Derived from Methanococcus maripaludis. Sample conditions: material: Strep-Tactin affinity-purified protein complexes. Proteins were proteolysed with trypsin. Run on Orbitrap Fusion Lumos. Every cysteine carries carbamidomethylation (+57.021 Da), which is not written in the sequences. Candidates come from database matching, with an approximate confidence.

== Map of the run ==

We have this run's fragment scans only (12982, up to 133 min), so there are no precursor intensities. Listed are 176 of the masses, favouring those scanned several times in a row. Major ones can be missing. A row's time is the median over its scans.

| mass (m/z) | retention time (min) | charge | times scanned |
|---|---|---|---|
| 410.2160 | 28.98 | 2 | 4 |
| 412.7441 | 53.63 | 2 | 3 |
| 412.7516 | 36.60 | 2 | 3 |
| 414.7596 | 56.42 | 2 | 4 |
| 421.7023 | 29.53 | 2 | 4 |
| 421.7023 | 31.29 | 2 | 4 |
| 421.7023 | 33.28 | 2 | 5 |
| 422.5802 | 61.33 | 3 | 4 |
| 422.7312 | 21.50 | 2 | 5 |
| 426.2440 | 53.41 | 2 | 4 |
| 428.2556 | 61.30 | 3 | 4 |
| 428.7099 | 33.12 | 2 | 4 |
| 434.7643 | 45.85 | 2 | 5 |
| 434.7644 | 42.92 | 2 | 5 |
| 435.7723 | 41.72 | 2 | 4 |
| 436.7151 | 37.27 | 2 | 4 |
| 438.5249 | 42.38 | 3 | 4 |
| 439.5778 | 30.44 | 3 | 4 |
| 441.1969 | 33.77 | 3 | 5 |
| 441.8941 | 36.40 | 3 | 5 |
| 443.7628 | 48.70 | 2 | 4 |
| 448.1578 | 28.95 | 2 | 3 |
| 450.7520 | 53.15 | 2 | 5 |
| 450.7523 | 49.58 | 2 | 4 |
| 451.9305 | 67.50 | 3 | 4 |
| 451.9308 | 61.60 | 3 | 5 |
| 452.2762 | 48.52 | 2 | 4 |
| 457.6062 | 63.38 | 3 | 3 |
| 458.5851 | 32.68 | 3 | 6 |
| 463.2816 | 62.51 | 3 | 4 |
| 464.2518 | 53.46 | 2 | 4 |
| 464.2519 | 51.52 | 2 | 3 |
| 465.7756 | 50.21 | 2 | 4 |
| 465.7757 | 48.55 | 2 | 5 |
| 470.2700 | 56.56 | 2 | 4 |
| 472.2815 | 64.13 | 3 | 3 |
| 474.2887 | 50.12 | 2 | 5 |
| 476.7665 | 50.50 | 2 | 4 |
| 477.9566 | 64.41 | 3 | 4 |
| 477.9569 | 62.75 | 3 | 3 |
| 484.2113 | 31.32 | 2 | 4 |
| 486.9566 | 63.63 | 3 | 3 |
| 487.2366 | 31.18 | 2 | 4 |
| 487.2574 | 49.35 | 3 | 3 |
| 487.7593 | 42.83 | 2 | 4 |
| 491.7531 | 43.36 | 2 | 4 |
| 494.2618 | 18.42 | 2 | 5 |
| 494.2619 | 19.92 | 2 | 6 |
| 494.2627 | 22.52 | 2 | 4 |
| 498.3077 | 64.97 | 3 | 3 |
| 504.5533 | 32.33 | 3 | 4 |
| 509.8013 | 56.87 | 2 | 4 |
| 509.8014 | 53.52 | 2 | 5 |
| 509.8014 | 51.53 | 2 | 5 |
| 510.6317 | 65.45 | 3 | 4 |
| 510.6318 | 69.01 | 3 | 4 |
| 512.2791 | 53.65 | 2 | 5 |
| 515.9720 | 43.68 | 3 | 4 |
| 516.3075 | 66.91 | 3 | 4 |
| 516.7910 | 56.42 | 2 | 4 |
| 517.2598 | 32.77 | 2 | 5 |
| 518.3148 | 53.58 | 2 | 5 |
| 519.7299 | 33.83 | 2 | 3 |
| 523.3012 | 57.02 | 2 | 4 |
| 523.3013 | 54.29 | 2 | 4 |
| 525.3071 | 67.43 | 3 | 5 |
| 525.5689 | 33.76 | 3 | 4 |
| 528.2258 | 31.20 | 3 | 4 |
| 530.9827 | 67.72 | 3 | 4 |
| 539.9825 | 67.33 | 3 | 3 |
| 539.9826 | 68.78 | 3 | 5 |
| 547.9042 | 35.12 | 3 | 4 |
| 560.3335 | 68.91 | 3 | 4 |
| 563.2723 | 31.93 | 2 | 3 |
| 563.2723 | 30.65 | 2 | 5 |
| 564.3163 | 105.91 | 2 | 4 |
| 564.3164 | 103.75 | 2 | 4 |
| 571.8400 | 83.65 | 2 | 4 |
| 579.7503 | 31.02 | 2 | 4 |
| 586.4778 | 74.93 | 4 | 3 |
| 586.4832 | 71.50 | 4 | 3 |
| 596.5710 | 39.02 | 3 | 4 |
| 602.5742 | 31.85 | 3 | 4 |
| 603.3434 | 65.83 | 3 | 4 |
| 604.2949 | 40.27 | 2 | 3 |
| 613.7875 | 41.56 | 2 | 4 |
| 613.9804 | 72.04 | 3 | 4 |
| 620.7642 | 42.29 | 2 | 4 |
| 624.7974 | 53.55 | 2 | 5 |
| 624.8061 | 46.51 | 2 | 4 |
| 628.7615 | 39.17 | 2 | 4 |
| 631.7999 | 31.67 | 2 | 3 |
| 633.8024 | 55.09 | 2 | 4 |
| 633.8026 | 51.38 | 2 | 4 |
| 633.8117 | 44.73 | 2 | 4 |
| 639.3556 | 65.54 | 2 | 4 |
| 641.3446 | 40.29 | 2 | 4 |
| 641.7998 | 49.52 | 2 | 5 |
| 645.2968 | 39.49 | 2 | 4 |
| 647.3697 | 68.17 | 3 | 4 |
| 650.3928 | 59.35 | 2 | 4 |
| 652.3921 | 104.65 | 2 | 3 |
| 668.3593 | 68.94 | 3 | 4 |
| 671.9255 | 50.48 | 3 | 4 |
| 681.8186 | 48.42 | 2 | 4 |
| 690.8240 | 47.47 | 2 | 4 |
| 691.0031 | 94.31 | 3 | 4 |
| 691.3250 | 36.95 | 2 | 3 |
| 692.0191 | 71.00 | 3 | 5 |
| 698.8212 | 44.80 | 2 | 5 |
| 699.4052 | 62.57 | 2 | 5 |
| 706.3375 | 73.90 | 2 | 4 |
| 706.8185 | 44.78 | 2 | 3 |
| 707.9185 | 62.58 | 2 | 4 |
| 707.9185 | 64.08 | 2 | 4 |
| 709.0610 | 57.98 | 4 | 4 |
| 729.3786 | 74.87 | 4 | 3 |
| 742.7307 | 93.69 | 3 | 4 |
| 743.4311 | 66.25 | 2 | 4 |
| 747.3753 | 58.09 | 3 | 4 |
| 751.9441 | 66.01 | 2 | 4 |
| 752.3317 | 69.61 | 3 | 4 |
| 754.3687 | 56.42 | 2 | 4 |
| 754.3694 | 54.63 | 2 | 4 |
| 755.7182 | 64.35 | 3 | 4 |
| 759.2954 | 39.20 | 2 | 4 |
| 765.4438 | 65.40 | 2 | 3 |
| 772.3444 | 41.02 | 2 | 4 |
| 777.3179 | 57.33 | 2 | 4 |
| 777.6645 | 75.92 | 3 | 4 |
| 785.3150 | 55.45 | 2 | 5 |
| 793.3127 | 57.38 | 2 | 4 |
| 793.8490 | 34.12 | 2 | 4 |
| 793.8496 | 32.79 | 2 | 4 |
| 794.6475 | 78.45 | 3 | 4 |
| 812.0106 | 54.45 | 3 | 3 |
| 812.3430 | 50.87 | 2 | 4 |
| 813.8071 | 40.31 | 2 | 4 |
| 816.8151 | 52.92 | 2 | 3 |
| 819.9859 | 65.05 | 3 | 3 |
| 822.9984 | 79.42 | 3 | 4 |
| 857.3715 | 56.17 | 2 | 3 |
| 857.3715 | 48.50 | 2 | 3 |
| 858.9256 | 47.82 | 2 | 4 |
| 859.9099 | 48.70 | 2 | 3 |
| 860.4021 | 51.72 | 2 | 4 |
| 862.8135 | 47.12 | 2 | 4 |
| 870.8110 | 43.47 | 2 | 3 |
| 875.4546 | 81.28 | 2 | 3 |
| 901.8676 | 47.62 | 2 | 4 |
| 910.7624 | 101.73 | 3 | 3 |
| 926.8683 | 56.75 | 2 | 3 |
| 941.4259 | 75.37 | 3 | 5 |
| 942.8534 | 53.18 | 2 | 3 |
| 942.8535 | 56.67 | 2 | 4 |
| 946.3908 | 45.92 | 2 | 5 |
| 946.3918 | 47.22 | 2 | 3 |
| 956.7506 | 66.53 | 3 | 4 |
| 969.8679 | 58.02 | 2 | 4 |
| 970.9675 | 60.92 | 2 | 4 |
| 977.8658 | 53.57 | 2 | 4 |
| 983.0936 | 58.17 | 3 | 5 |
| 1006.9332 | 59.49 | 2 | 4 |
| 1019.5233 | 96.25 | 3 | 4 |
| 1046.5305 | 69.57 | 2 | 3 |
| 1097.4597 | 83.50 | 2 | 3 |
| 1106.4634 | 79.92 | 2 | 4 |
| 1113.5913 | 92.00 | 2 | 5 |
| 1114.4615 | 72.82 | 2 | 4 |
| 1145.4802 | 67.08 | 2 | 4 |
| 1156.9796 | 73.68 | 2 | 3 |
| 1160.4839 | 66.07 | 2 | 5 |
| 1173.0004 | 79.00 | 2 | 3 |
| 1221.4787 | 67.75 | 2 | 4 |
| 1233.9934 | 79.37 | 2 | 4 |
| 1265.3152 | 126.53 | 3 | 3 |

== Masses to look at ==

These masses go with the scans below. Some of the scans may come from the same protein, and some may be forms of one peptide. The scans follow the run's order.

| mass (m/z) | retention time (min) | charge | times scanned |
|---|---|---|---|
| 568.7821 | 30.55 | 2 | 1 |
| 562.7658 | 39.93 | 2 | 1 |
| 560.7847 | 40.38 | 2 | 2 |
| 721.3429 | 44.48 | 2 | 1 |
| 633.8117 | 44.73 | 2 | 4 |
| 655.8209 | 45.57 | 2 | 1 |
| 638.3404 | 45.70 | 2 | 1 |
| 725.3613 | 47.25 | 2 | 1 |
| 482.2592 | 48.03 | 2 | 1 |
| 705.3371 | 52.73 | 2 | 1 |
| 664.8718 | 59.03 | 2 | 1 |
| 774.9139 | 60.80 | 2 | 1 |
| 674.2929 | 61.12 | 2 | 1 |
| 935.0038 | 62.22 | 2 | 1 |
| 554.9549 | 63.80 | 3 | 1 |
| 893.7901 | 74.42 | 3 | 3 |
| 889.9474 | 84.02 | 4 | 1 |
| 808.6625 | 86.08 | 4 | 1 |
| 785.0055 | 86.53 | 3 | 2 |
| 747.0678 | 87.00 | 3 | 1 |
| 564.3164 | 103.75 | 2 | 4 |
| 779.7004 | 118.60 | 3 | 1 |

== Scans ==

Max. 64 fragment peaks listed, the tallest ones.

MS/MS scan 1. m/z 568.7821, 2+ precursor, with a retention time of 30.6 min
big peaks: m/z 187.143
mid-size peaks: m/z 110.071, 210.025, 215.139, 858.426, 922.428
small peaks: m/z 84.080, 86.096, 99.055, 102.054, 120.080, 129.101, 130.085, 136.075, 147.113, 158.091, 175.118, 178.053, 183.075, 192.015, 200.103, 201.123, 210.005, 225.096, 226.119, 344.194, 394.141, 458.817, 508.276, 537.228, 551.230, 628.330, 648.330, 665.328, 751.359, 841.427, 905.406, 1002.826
Sequence: TIGNTLENM[+15.9949]K
Certainty: fair, 70%
Also possible: anything else - speculative, 30%
Peak annotations: 84.080 (Imm-K-17), 86.096 (Imm-L/I), 102.054 (Imm-E), 129.101 (y1-18), 130.085 (y1-17), 147.113 (y1), 187.143 (a2), 215.139 (b2), 344.194 (y3-64), 537.228 (y4), 751.359 (y6), 858.426 (y8-64), 905.406 (y8-17), 922.428 (y8)

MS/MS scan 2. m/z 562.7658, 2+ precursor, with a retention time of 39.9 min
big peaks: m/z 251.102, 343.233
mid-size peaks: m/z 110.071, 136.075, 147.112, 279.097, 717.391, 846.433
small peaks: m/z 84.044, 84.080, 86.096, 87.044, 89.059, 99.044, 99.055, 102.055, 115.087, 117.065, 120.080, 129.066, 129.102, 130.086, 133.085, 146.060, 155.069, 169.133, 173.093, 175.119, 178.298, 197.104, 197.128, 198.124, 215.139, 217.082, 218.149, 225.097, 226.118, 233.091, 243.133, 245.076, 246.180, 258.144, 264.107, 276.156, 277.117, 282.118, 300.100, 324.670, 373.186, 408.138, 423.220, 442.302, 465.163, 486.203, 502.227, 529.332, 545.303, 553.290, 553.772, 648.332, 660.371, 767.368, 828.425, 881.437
Sequence: DYEGMSVPVK
Certainty: firm, 99%
Peak annotations: 84.044 (Imm-E-18), 84.080 (Imm-K-17), 102.055 (Imm-E), 129.102 (y1-18), 130.086 (y1-17), 136.075 (Imm-Y), 147.112 (y1), 169.133 (int VP-28), 197.128 (int VP), 246.180 (y2), 251.102 (a2), 279.097 (b2), 343.233 (y3), 408.138 (b3), 442.302 (y4), 465.163 (b4), 529.332 (y5), 660.371 (y6), 717.391 (y7), 828.425 (y8-18), 846.433 (y8)

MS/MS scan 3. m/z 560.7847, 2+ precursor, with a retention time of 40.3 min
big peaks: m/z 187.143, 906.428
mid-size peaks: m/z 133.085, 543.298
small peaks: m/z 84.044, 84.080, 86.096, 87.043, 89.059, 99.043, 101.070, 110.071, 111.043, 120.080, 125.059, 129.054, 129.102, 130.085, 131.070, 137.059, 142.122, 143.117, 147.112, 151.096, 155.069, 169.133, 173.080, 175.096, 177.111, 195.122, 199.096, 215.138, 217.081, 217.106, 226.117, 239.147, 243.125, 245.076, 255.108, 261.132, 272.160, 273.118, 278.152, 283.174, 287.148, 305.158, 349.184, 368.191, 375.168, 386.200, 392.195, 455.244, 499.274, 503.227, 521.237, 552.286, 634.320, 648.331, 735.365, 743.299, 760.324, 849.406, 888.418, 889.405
Sequence: TIGNTLENMK
Certainty: firm, 99%
Peak annotations: 84.044 (Imm-E-18), 84.080 (Imm-K-17), 86.096 (Imm-L/I), 129.102 (y1-18), 130.085 (y1-17), 147.112 (y1), 187.143 (a2), 215.138 (b2), 255.108 (int GNT-18), 272.160 (b3), 273.118 (int GNT), 278.152 (y2), 368.191 (y6^2), 375.168 (y3-17), 386.200 (b4), 392.195 (y3), 503.227 (y4-18), 521.237 (y4), 634.320 (y5), 735.365 (y6), 849.406 (y7), 888.418 (y8-18), 889.405 (y8-17), 906.428 (y8)

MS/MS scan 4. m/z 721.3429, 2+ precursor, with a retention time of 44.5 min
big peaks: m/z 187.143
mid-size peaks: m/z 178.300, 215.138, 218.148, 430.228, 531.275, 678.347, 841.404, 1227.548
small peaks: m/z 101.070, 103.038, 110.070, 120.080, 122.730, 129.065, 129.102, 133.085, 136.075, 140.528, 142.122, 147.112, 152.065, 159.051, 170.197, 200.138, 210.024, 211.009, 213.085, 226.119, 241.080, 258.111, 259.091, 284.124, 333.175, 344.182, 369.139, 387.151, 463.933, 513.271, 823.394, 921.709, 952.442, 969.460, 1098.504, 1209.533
Sequence: TIEEQYFTPDAK
Certainty: firm, 99%
Peak annotations: 101.070 (Imm-Q), 120.080 (Imm-F), 129.102 (y1-18), 136.075 (Imm-Y), 147.112 (y1), 187.143 (a2), 200.138 (y2-18), 213.085 (int PD), 215.138 (b2), 218.148 (y2), 241.080 (int EE-18), 259.091 (int EE), 284.124 (int PDA), 333.175 (y3), 344.182 (b3), 369.139 (int EEQ-18), 387.151 (int EEQ), 430.228 (y4), 531.275 (y5), 678.347 (y6), 823.394 (y7-18), 841.404 (y7), 952.442 (y8-17), 969.460 (y8), 1098.504 (y9), 1209.533 (y10-18), 1227.548 (y10)

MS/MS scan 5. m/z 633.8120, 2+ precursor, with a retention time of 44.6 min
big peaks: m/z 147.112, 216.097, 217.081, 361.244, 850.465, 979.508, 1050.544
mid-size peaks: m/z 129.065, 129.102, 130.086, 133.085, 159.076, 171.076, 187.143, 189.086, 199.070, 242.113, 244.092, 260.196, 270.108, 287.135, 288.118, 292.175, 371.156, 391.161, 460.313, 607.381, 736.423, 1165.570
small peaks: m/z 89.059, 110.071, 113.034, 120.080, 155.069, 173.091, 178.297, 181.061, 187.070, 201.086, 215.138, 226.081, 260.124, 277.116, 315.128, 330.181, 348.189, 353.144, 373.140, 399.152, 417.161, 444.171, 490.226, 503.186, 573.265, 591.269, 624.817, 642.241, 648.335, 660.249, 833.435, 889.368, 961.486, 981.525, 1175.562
Sequence: SEAEAKEFIDK
Certainty: fair, 75%
Also possible: anything else - speculative, 25%
Peak annotations: 120.080 (Imm-F), 129.102 (y1-18), 130.086 (y1-17), 147.112 (y1), 173.091 (int EA-28), 189.086 (a2), 199.070 (b2-18), 201.086 (int EA), 217.081 (b2), 260.124 (a3), 270.108 (b3-18), 277.116 (int EF), 288.118 (b3), 399.152 (b4-18), 417.161 (b4), 833.435 (y7-17), 850.465 (y7), 979.508 (y8), 1050.544 (y9)
Apparently also in the isolation window: TNAENEFVTIK (2+, m/z 633.32): 216.097 (b2), 260.196 (y2), 287.135 (b3), 361.244 (y3), 460.313 (y4), 607.381 (y5), 736.423 (y6)

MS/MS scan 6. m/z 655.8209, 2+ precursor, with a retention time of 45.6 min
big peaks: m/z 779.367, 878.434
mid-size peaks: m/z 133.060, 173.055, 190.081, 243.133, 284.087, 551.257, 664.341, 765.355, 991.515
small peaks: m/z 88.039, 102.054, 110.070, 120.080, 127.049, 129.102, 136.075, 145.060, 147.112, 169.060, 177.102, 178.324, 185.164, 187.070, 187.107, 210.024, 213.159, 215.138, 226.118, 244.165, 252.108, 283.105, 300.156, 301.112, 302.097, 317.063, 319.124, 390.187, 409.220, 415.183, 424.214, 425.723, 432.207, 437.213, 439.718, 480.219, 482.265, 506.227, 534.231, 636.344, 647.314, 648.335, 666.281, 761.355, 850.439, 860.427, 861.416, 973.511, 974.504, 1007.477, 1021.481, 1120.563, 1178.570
Sequence: unidentified

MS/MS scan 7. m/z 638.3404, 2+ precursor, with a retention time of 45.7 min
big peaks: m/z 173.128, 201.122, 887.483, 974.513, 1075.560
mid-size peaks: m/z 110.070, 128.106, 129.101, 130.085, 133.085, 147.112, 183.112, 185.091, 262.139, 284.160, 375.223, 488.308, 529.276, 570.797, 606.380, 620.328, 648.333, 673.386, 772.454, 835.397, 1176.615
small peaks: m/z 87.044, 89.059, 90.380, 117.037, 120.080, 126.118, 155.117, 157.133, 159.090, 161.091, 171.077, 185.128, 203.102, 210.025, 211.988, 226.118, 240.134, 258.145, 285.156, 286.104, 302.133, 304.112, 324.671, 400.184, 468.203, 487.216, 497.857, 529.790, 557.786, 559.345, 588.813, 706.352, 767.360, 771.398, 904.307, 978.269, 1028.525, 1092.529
Sequence: VTTSDVNALIDK
Certainty: firm, 99%
Peak annotations: 129.101 (y1-18), 130.085 (y1-17), 147.112 (y1), 157.133 (int AL-28), 173.128 (a2), 183.112 (b2-18), 185.091 (int TT-18), 185.128 (int AL), 201.122 (b2), 203.102 (int TT), 262.139 (y2), 284.160 (b3-18), 285.156 (int VNA), 286.104 (int TSD-18), 302.133 (int SDV), 304.112 (int TSD), 375.223 (y3), 400.184 (int DVNA), 488.308 (y4), 529.276 (y10-18^2), 559.345 (y5), 588.813 (y11^2), 673.386 (y6), 772.454 (y7), 887.483 (y8), 974.513 (y9), 1075.560 (y10), 1176.615 (y11)

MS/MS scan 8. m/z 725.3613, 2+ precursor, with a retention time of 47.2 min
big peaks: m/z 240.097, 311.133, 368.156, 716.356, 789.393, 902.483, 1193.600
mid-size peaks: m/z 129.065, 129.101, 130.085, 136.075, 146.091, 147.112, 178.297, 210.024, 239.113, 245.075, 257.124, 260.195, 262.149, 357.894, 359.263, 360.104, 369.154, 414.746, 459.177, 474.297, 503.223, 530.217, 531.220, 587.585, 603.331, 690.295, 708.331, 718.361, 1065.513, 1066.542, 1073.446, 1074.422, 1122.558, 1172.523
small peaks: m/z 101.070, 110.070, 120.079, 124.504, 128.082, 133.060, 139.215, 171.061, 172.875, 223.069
Sequence: QQAGYLADEDVLK
Certainty: firm, 99%
Peak annotations: 101.070 (a1), 129.065 (int AG), 129.101 (y1-18), 130.085 (y1-17), 136.075 (Imm-Y), 147.112 (y1), 239.113 (b2-18), 240.097 (b2-17), 245.075 (int DE), 257.124 (b2), 260.195 (y2), 311.133 (b3-17), 359.263 (y3), 360.104 (int DED), 368.156 (b4-17), 474.297 (y4), 531.220 (b5-17), 603.331 (y5), 716.356 (precursor-18^2), 718.361 (y6), 789.393 (y7), 902.483 (y8), 1073.446 (b10-18), 1074.422 (b10-17), 1122.558 (y10), 1172.523 (b11-18), 1193.600 (y11)

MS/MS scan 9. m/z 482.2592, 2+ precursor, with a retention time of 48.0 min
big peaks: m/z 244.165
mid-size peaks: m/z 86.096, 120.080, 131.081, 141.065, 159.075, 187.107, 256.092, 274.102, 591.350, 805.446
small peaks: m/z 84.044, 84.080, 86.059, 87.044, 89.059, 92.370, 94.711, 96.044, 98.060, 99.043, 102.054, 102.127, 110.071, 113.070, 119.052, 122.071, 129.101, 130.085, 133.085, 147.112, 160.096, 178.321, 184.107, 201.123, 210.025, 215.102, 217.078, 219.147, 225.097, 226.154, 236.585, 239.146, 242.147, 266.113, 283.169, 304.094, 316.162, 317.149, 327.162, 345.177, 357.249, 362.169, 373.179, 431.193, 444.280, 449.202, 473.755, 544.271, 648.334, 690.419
Sequence: GTDVFSIPK
Certainty: firm, 99%
Peak annotations: 84.080 (Imm-K-17), 86.096 (Imm-L/I), 120.080 (Imm-F), 129.101 (y1-18), 130.085 (y1-17), 131.081 (a2), 141.065 (b2-18), 147.112 (y1), 159.075 (b2), 187.107 (int DV-28), 201.123 (int SI), 215.102 (int DV), 226.154 (y2-18), 244.165 (y2), 256.092 (b3-18), 274.102 (b3), 345.177 (a4), 357.249 (y3), 362.169 (int DVF), 373.179 (b4), 444.280 (y4), 449.202 (int DVFS), 473.755 (precursor-17^2), 591.350 (y5), 690.419 (y6), 805.446 (y7)

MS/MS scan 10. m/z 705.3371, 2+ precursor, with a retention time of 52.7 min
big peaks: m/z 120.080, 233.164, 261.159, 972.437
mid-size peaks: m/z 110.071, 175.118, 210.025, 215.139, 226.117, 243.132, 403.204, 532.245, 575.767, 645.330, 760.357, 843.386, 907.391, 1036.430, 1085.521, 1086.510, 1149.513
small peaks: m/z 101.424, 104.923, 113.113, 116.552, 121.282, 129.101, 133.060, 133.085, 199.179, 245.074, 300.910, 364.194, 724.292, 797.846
Sequence: FLLEM[+15.9949]DIENNR
Certainty: firm, 99%
Peak annotations: 120.080 (Imm-F), 175.118 (y1), 215.139 (int LE-28), 233.164 (a2), 243.132 (int LE), 261.159 (b2), 403.204 (y3), 532.245 (y4), 645.330 (y5), 760.357 (y6), 907.391 (y7), 972.437 (y8-64), 1036.430 (y8), 1085.521 (y9-64), 1149.513 (y9)

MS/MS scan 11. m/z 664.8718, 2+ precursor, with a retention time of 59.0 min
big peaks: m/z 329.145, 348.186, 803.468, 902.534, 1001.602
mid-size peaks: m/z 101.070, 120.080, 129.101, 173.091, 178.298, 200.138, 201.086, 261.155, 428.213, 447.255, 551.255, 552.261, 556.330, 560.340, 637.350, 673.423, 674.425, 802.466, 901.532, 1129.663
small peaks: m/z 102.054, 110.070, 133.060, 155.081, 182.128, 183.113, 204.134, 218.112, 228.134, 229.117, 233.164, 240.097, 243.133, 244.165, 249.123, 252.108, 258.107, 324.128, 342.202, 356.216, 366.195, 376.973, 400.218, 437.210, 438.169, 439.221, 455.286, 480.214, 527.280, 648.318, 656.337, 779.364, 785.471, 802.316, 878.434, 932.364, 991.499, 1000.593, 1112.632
Sequence: AEQVVEILVSGGK
Certainty: firm, 99%
Peak annotations: 101.070 (Imm-Q), 102.054 (Imm-E), 129.101 (y1-18), 173.091 (a2), 201.086 (b2), 204.134 (y2), 261.155 (y3), 329.145 (b3), 342.202 (int VEI), 348.186 (y4), 356.216 (int EIL), 400.218 (a4), 428.213 (b4), 447.255 (y5), 455.286 (int VEIL), 527.280 (b5), 560.340 (y6), 673.423 (y7), 802.466 (y8), 901.532 (y9), 1000.593 (y10)

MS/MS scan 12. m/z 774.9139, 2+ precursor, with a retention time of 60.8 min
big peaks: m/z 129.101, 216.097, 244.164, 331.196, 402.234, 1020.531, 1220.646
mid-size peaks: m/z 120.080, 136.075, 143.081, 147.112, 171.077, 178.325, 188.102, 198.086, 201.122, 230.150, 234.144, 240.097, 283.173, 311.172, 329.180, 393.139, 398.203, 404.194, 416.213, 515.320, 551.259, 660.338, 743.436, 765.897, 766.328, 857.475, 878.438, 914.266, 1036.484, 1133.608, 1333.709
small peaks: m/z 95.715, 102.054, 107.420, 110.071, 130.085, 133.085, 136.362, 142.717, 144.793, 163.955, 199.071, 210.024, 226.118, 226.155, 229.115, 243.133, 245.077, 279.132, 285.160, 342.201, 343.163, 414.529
Sequence: NTLSIYNDIIAPSK
Certainty: firm, 99%
Peak annotations: 129.101 (y1-18), 130.085 (y1-17), 136.075 (Imm-Y), 147.112 (y1), 188.102 (a2), 198.086 (b2-18), 199.071 (b2-17), 201.122 (int LS), 216.097 (b2), 229.115 (int DI), 234.144 (y2), 311.172 (b3-18), 329.180 (b3), 331.196 (y3), 342.201 (int DII), 343.163 (int NDI), 393.139 (int YND), 398.203 (b4-18), 402.234 (y4), 416.213 (b4), 515.320 (y5), 857.475 (y8), 1020.531 (y9), 1133.608 (y10), 1220.646 (y11)

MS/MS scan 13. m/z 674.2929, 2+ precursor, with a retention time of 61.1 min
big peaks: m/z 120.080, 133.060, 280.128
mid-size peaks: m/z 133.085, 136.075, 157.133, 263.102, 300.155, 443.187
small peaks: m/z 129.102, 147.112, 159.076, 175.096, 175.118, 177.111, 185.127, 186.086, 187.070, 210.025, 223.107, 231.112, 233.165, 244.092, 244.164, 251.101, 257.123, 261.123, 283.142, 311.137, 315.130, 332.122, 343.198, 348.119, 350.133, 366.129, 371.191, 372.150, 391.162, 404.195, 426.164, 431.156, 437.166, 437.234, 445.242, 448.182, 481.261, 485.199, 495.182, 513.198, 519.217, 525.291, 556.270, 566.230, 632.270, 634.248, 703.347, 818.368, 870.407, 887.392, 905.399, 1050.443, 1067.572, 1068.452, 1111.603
Sequence: AIDAGQFDSYFN
Certainty: firm, 99%
Peak annotations: 120.080 (Imm-F), 133.060 (y1), 136.075 (Imm-Y), 157.133 (a2), 159.076 (int DA-28), 185.127 (b2), 186.086 (int GQ), 187.070 (int DA), 223.107 (int SY-28), 244.092 (int DAG), 251.101 (int SY), 257.123 (int AGQ), 263.102 (y2-17), 280.128 (y2), 283.142 (int YF-28), 300.155 (b3), 311.137 (int YF), 332.122 (int FDS-18), 343.198 (a4), 348.119 (int DSY-18), 350.133 (int FDS), 366.129 (int DSY), 371.191 (b4), 372.150 (int DAGQ), 391.162 (int QFD), 426.164 (y3-17), 443.187 (y3), 448.182 (int GQFD), 513.198 (y4-17), 556.270 (b6), 703.347 (b7), 818.368 (b8), 887.392 (b9-18), 905.399 (b9), 1050.443 (b10-18), 1068.452 (b10)

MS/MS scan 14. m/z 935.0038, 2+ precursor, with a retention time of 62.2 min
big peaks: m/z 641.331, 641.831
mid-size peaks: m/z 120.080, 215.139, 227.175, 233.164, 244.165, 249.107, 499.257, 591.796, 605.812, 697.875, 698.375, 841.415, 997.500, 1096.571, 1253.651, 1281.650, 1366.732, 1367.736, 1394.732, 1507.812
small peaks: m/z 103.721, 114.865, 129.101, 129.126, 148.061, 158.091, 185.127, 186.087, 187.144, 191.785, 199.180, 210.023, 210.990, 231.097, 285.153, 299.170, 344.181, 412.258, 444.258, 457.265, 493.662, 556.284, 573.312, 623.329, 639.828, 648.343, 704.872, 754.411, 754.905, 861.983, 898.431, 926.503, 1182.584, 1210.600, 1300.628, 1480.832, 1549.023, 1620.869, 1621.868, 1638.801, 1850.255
Sequence: VTSRPGQDGVVNAILLTE
Certainty: firm, 99%
Peak annotations: 148.061 (y1), 158.091 (int GQ-28), 185.127 (int AI), 186.087 (int GQ), 187.144 (int LT-28), 199.180 (int IL-28), 215.139 (int LT), 227.175 (int IL), 231.097 (y2-18), 249.107 (y2), 285.153 (int VNA), 299.170 (int NAI), 344.181 (y3-18), 444.258 (b4), 457.265 (y4-18), 499.257 (b10^2), 605.812 (b12^2), 641.331 (b13^2), 641.831 (b13^2 isotope), 697.875 (b14^2), 698.375 (b14^2 isotope), 754.411 (b15^2), 841.415 (b8), 898.431 (b9), 926.503 (precursor-17^2), 997.500 (b10), 1096.571 (b11), 1210.600 (b12), 1253.651 (y12-18), 1281.650 (b13), 1366.732 (a14), 1367.736 (a14 isotope), 1394.732 (b14), 1507.812 (b15)

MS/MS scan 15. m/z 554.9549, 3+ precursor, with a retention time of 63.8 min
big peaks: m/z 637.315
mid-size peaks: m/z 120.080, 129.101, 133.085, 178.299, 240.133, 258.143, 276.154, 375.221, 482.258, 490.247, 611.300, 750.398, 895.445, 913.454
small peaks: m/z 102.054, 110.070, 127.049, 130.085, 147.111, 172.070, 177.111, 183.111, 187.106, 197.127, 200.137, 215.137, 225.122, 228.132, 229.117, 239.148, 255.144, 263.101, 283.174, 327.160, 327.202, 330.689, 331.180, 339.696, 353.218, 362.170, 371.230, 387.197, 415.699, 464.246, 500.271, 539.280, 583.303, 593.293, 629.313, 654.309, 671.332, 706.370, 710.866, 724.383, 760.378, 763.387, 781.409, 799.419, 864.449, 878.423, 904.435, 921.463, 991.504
Sequence: ELKEELGNIFDVEK
Certainty: firm, 99%
Peak annotations: 102.054 (a1), 120.080 (Imm-F), 129.101 (y1-18), 130.085 (y1-17), 147.111 (y1), 172.070 (int GN), 177.111 (b3-18^2), 200.137 (int NI-28), 215.137 (a2), 225.122 (b2-18), 228.132 (int NI), 229.117 (int VE), 258.143 (y2-18), 263.101 (int FD), 276.154 (y2), 353.218 (b3-18), 362.170 (int FDV), 371.230 (b3), 375.221 (y3), 482.258 (b4-18), 490.247 (y4), 500.271 (b4), 611.300 (b5-18), 629.313 (b5), 637.315 (y5), 710.866 (y12^2), 724.383 (b6-18), 750.398 (y6), 781.409 (b7-18), 799.419 (b7), 864.449 (y7), 895.445 (b8-18), 904.435 (y8-17), 913.454 (b8), 921.463 (y8)

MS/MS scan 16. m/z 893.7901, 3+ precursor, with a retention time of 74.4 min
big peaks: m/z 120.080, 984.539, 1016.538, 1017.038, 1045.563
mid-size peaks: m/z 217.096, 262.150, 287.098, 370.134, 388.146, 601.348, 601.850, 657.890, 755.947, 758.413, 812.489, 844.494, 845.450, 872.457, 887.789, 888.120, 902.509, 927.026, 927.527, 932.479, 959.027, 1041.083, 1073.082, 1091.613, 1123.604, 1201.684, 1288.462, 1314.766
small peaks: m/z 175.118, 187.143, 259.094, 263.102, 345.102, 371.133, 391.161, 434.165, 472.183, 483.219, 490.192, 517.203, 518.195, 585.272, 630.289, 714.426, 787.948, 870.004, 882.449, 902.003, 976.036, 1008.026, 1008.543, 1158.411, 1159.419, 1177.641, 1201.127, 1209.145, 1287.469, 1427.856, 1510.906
Sequence: not identified

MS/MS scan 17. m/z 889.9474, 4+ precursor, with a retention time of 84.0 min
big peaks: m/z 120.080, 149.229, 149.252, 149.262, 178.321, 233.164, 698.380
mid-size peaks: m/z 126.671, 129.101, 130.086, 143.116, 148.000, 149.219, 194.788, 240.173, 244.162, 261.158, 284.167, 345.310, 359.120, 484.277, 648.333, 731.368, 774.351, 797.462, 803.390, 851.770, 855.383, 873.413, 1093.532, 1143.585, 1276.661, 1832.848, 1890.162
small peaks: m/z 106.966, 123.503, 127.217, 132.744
Sequence: FIAN[+0.9840]GADIMAPGIVGADEDIKEGDIVFVVDVTHK
Certainty: tentative, 60%
Also possible: anything else - tentative, 40%
Peak annotations: 120.080 (Imm-F), 129.101 (y1-18), 130.086 (y1-17), 233.164 (a2), 261.158 (b2), 284.167 (y2), 359.120 (int N[+0.9840]GAD), 484.277 (y4), 648.333 (y17^3), 698.380 (y6), 797.462 (y7), 803.390 (b8), 1093.532 (y20^2), 1276.661 (y24^2)

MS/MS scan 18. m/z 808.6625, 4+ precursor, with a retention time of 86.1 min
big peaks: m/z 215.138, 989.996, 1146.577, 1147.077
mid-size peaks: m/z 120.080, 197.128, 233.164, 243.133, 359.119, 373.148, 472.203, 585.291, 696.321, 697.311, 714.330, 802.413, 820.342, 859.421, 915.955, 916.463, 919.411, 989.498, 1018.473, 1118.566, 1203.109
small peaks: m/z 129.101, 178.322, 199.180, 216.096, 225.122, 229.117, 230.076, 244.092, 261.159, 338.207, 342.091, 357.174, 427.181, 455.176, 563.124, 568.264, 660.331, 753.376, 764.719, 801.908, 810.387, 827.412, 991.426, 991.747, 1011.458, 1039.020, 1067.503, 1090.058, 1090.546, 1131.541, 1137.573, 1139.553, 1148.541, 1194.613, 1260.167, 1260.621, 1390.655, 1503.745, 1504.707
Sequence: ELIDNELIGGTVFLDVLNHKEETENYVK
Certainty: firm, 99%
Peak annotations: 120.080 (Imm-F), 129.101 (y1-18), 215.138 (a2), 216.096 (int GGT), 225.122 (b2-18), 229.117 (int ID), 230.076 (int DN), 233.164 (int FL-28), 243.133 (b2), 244.092 (int NE), 261.159 (int FL), 338.207 (b3-18), 357.174 (int NEL), 359.119 (int DNE), 472.203 (int IDNE), 568.264 (b5-17), 585.291 (b5), 696.321 (b6-18), 714.330 (b6), 753.376 (y6), 764.719 (y20^3), 801.908 (y13^2), 802.413 (y21^3), 810.387 (b7-17), 827.412 (b7), 859.421 (y14^2), 915.955 (y15^2), 916.463 (y15^2 isotope), 989.498 (y16^2), 989.996 (y16^2 isotope), 1011.458 (y8), 1137.573 (b11-18), 1139.553 (y9), 1146.577 (y20^2), 1147.077 (y20^2 isotope), 1194.613 (y21-17^2), 1203.109 (y21^2), 1390.655 (y11), 1503.745 (y12)

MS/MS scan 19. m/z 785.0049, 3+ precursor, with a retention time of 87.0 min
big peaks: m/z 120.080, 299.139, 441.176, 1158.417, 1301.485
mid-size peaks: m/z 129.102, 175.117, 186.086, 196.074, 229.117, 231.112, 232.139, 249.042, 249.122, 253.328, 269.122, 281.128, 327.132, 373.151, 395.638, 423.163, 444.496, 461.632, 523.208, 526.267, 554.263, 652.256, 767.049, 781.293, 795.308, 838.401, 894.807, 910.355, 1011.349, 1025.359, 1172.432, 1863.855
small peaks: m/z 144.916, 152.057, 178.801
Sequence: none found

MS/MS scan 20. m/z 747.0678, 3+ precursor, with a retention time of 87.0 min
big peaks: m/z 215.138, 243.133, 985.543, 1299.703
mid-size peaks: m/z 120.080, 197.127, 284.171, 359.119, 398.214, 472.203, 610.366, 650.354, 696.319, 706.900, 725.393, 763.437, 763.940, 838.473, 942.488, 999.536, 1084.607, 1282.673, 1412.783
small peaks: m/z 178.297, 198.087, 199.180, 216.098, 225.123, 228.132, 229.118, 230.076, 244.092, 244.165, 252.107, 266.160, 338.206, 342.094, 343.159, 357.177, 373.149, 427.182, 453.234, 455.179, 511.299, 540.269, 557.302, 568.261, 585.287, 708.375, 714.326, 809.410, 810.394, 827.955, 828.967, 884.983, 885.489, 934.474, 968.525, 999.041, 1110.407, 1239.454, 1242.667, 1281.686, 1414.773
Against scan 18, this peptide measures about 992.44 Da lighter. The peaks in common include that scan's b2, b5 and b6. Moved by the same mass, divided by the ion's charge: that scan's y11 to 398.214 (y3 here), y12 to 511.299 (y4 here), y20^2 to 650.354 (y12^2 here), y21^2 to 706.900 (y13^2 here).
Sequence: ELIDNELIGGTVFLDVLNHK
Certainty: firm, 99%
Peak annotations: 120.080 (Imm-F), 198.087 (int GGT-18), 215.138 (a2), 216.098 (int GGT), 225.123 (b2-18), 228.132 (int LN), 229.118 (int ID), 230.076 (int DN), 243.133 (b2), 244.092 (int NE), 252.107 (int NH), 266.160 (y2-18), 284.171 (y2), 338.206 (b3-18), 343.159 (int IDN), 357.177 (int NEL), 359.119 (int DNE), 398.214 (y3), 453.234 (b4-18), 472.203 (int IDNE), 511.299 (y4), 568.261 (b5-17), 585.287 (b5), 610.366 (y5), 650.354 (y12^2), 696.319 (b6-18), 706.900 (y13^2), 714.326 (b6), 725.393 (y6), 763.437 (y14^2), 763.940 (y14^2 isotope), 810.394 (b7-17), 827.955 (y15^2), 838.473 (y7), 884.983 (y16^2), 885.489 (y16^2 isotope), 942.488 (y17^2), 968.525 (y8-17), 985.543 (y8), 999.041 (y18^2), 1084.607 (y9), 1281.686 (y12-18), 1282.673 (y12-17), 1299.703 (y12), 1412.783 (y13)

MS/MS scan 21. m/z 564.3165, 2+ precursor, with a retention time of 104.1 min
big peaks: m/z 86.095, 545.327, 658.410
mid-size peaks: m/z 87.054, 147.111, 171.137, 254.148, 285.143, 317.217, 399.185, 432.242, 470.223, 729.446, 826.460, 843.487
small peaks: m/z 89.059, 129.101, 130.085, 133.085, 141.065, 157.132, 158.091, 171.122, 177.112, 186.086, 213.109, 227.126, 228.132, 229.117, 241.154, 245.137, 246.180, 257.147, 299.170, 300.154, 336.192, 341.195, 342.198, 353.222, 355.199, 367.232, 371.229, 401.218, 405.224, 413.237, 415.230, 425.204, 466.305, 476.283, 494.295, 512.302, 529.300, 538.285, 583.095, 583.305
Sequence: PDEKIVEGIK
Certainty: speculative, 25%
Also possible: anything else - fair, 75%
Peak annotations: 86.095 (Imm-L/I), 129.101 (y1-18), 130.085 (y1-17), 147.111 (y1), 300.154 (int EGI), 317.217 (y3), 342.198 (int IVE), 371.229 (int EKI), 470.223 (b4), 545.327 (y5), 583.305 (b5), 658.410 (y6)

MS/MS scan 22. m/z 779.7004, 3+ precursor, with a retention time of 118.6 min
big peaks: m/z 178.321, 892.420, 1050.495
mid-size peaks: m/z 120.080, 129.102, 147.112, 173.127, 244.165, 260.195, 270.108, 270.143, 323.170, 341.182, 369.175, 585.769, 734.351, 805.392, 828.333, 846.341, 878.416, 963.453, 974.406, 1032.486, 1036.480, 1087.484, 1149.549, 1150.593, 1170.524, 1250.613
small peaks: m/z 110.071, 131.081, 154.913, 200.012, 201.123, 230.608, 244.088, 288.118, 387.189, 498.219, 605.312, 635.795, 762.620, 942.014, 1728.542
Sequence: none found

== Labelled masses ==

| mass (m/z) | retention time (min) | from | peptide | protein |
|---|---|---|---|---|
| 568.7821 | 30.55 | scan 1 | TIGNTLENM[+15.9949]K (uncertain) | Putative flavodoxin (Q6M039), if the peptide is right |
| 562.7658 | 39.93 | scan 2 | DYEGMSVPVK | rpl11 |
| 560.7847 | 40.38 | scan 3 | TIGNTLENMK | Putative flavodoxin (Q6M039) |
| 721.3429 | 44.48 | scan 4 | TIEEQYFTPDAK | DUF2124 domain-containing protein (A0A2L1C8L6) |
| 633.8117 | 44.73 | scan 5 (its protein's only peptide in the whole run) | SEAEAKEFIDK (uncertain) | Putative YigZ family protein (A0A8T4H623), if the peptide is right (rests on one peptide) |
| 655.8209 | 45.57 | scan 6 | unknown | - |
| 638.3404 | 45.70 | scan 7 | VTTSDVNALIDK | DUF2124 domain-containing protein (A0A2L1C8L6) |
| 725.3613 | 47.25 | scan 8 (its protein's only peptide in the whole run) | QQAGYLADEDVLK | rps13 (rests on one peptide) |
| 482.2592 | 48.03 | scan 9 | GTDVFSIPK | MMP0086 |
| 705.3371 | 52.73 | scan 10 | FLLEM[+15.9949]DIENNR | DUF1947 domain-containing protein (A0A2L1CAT9) |
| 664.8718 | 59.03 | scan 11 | AEQVVEILVSGGK | rpl11 |
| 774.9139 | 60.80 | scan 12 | NTLSIYNDIIAPSK | MMP0086 |
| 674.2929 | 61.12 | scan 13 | AIDAGQFDSYFN | rpl11 |
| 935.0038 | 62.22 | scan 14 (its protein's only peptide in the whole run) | VTSRPGQDGVVNAILLTE | rps8e (rests on one peptide) |
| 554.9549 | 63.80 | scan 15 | ELKEELGNIFDVEK | DUF1947 domain-containing protein (A0A2L1CAT9) |
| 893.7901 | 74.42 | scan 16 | unknown | - |
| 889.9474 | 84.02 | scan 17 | FIAN[+0.9840]GADIMAPGIVGADEDIKEGDIVFVVDVTHK (uncertain) | DUF1947 domain-containing protein (A0A2L1CAT9), if the peptide is right |
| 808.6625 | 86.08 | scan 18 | ELIDNELIGGTVFLDVLNHKEETENYVK | Putative flavodoxin (Q6M039) |
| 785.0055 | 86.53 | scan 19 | unknown | - |
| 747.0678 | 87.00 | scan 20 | ELIDNELIGGTVFLDVLNHK | Putative flavodoxin (Q6M039) |
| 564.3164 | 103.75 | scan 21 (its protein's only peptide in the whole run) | PDEKIVEGIK (only a guess) | 2-aminoadipate transaminase (A0A8T4H1G5), if the peptide is right (rests on one peptide) |
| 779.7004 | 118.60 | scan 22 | unknown | - |

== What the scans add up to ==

- Scans 2, 11 and 13: 3 peptides of Large ribosomal subunit protein uL11 (rpl11, P62445). These scans cover residues 2-14, 45-54 and 148-159 of its 159 residues.
- Scans 3, 18 and 20: 3 peptides of Putative flavodoxin (MMP0433, Q6M039). These scans cover residues 114-123 and 125-152 of its 164 residues. Scan 1 may belong here too.
- Scans 4 and 7: 2 peptides of DUF2124 domain-containing protein (HNP94_001134, A0A2L1C8L6). These scans cover residues 51-62 and 105-116 of its 158 residues.
- Scans 9 and 12: 2 peptides of Putative transcriptional regulatory protein MMP0086 (MMP0086, Q6M132). These scans cover residues 52-65 and 71-79 of its 149 residues.
- Scans 10 and 15: 2 peptides of DUF1947 domain-containing protein (H0S71_08835, A0A2L1CAT9). These scans cover residues 16-29 and 69-79 of its 159 residues. Scan 17 may belong here too.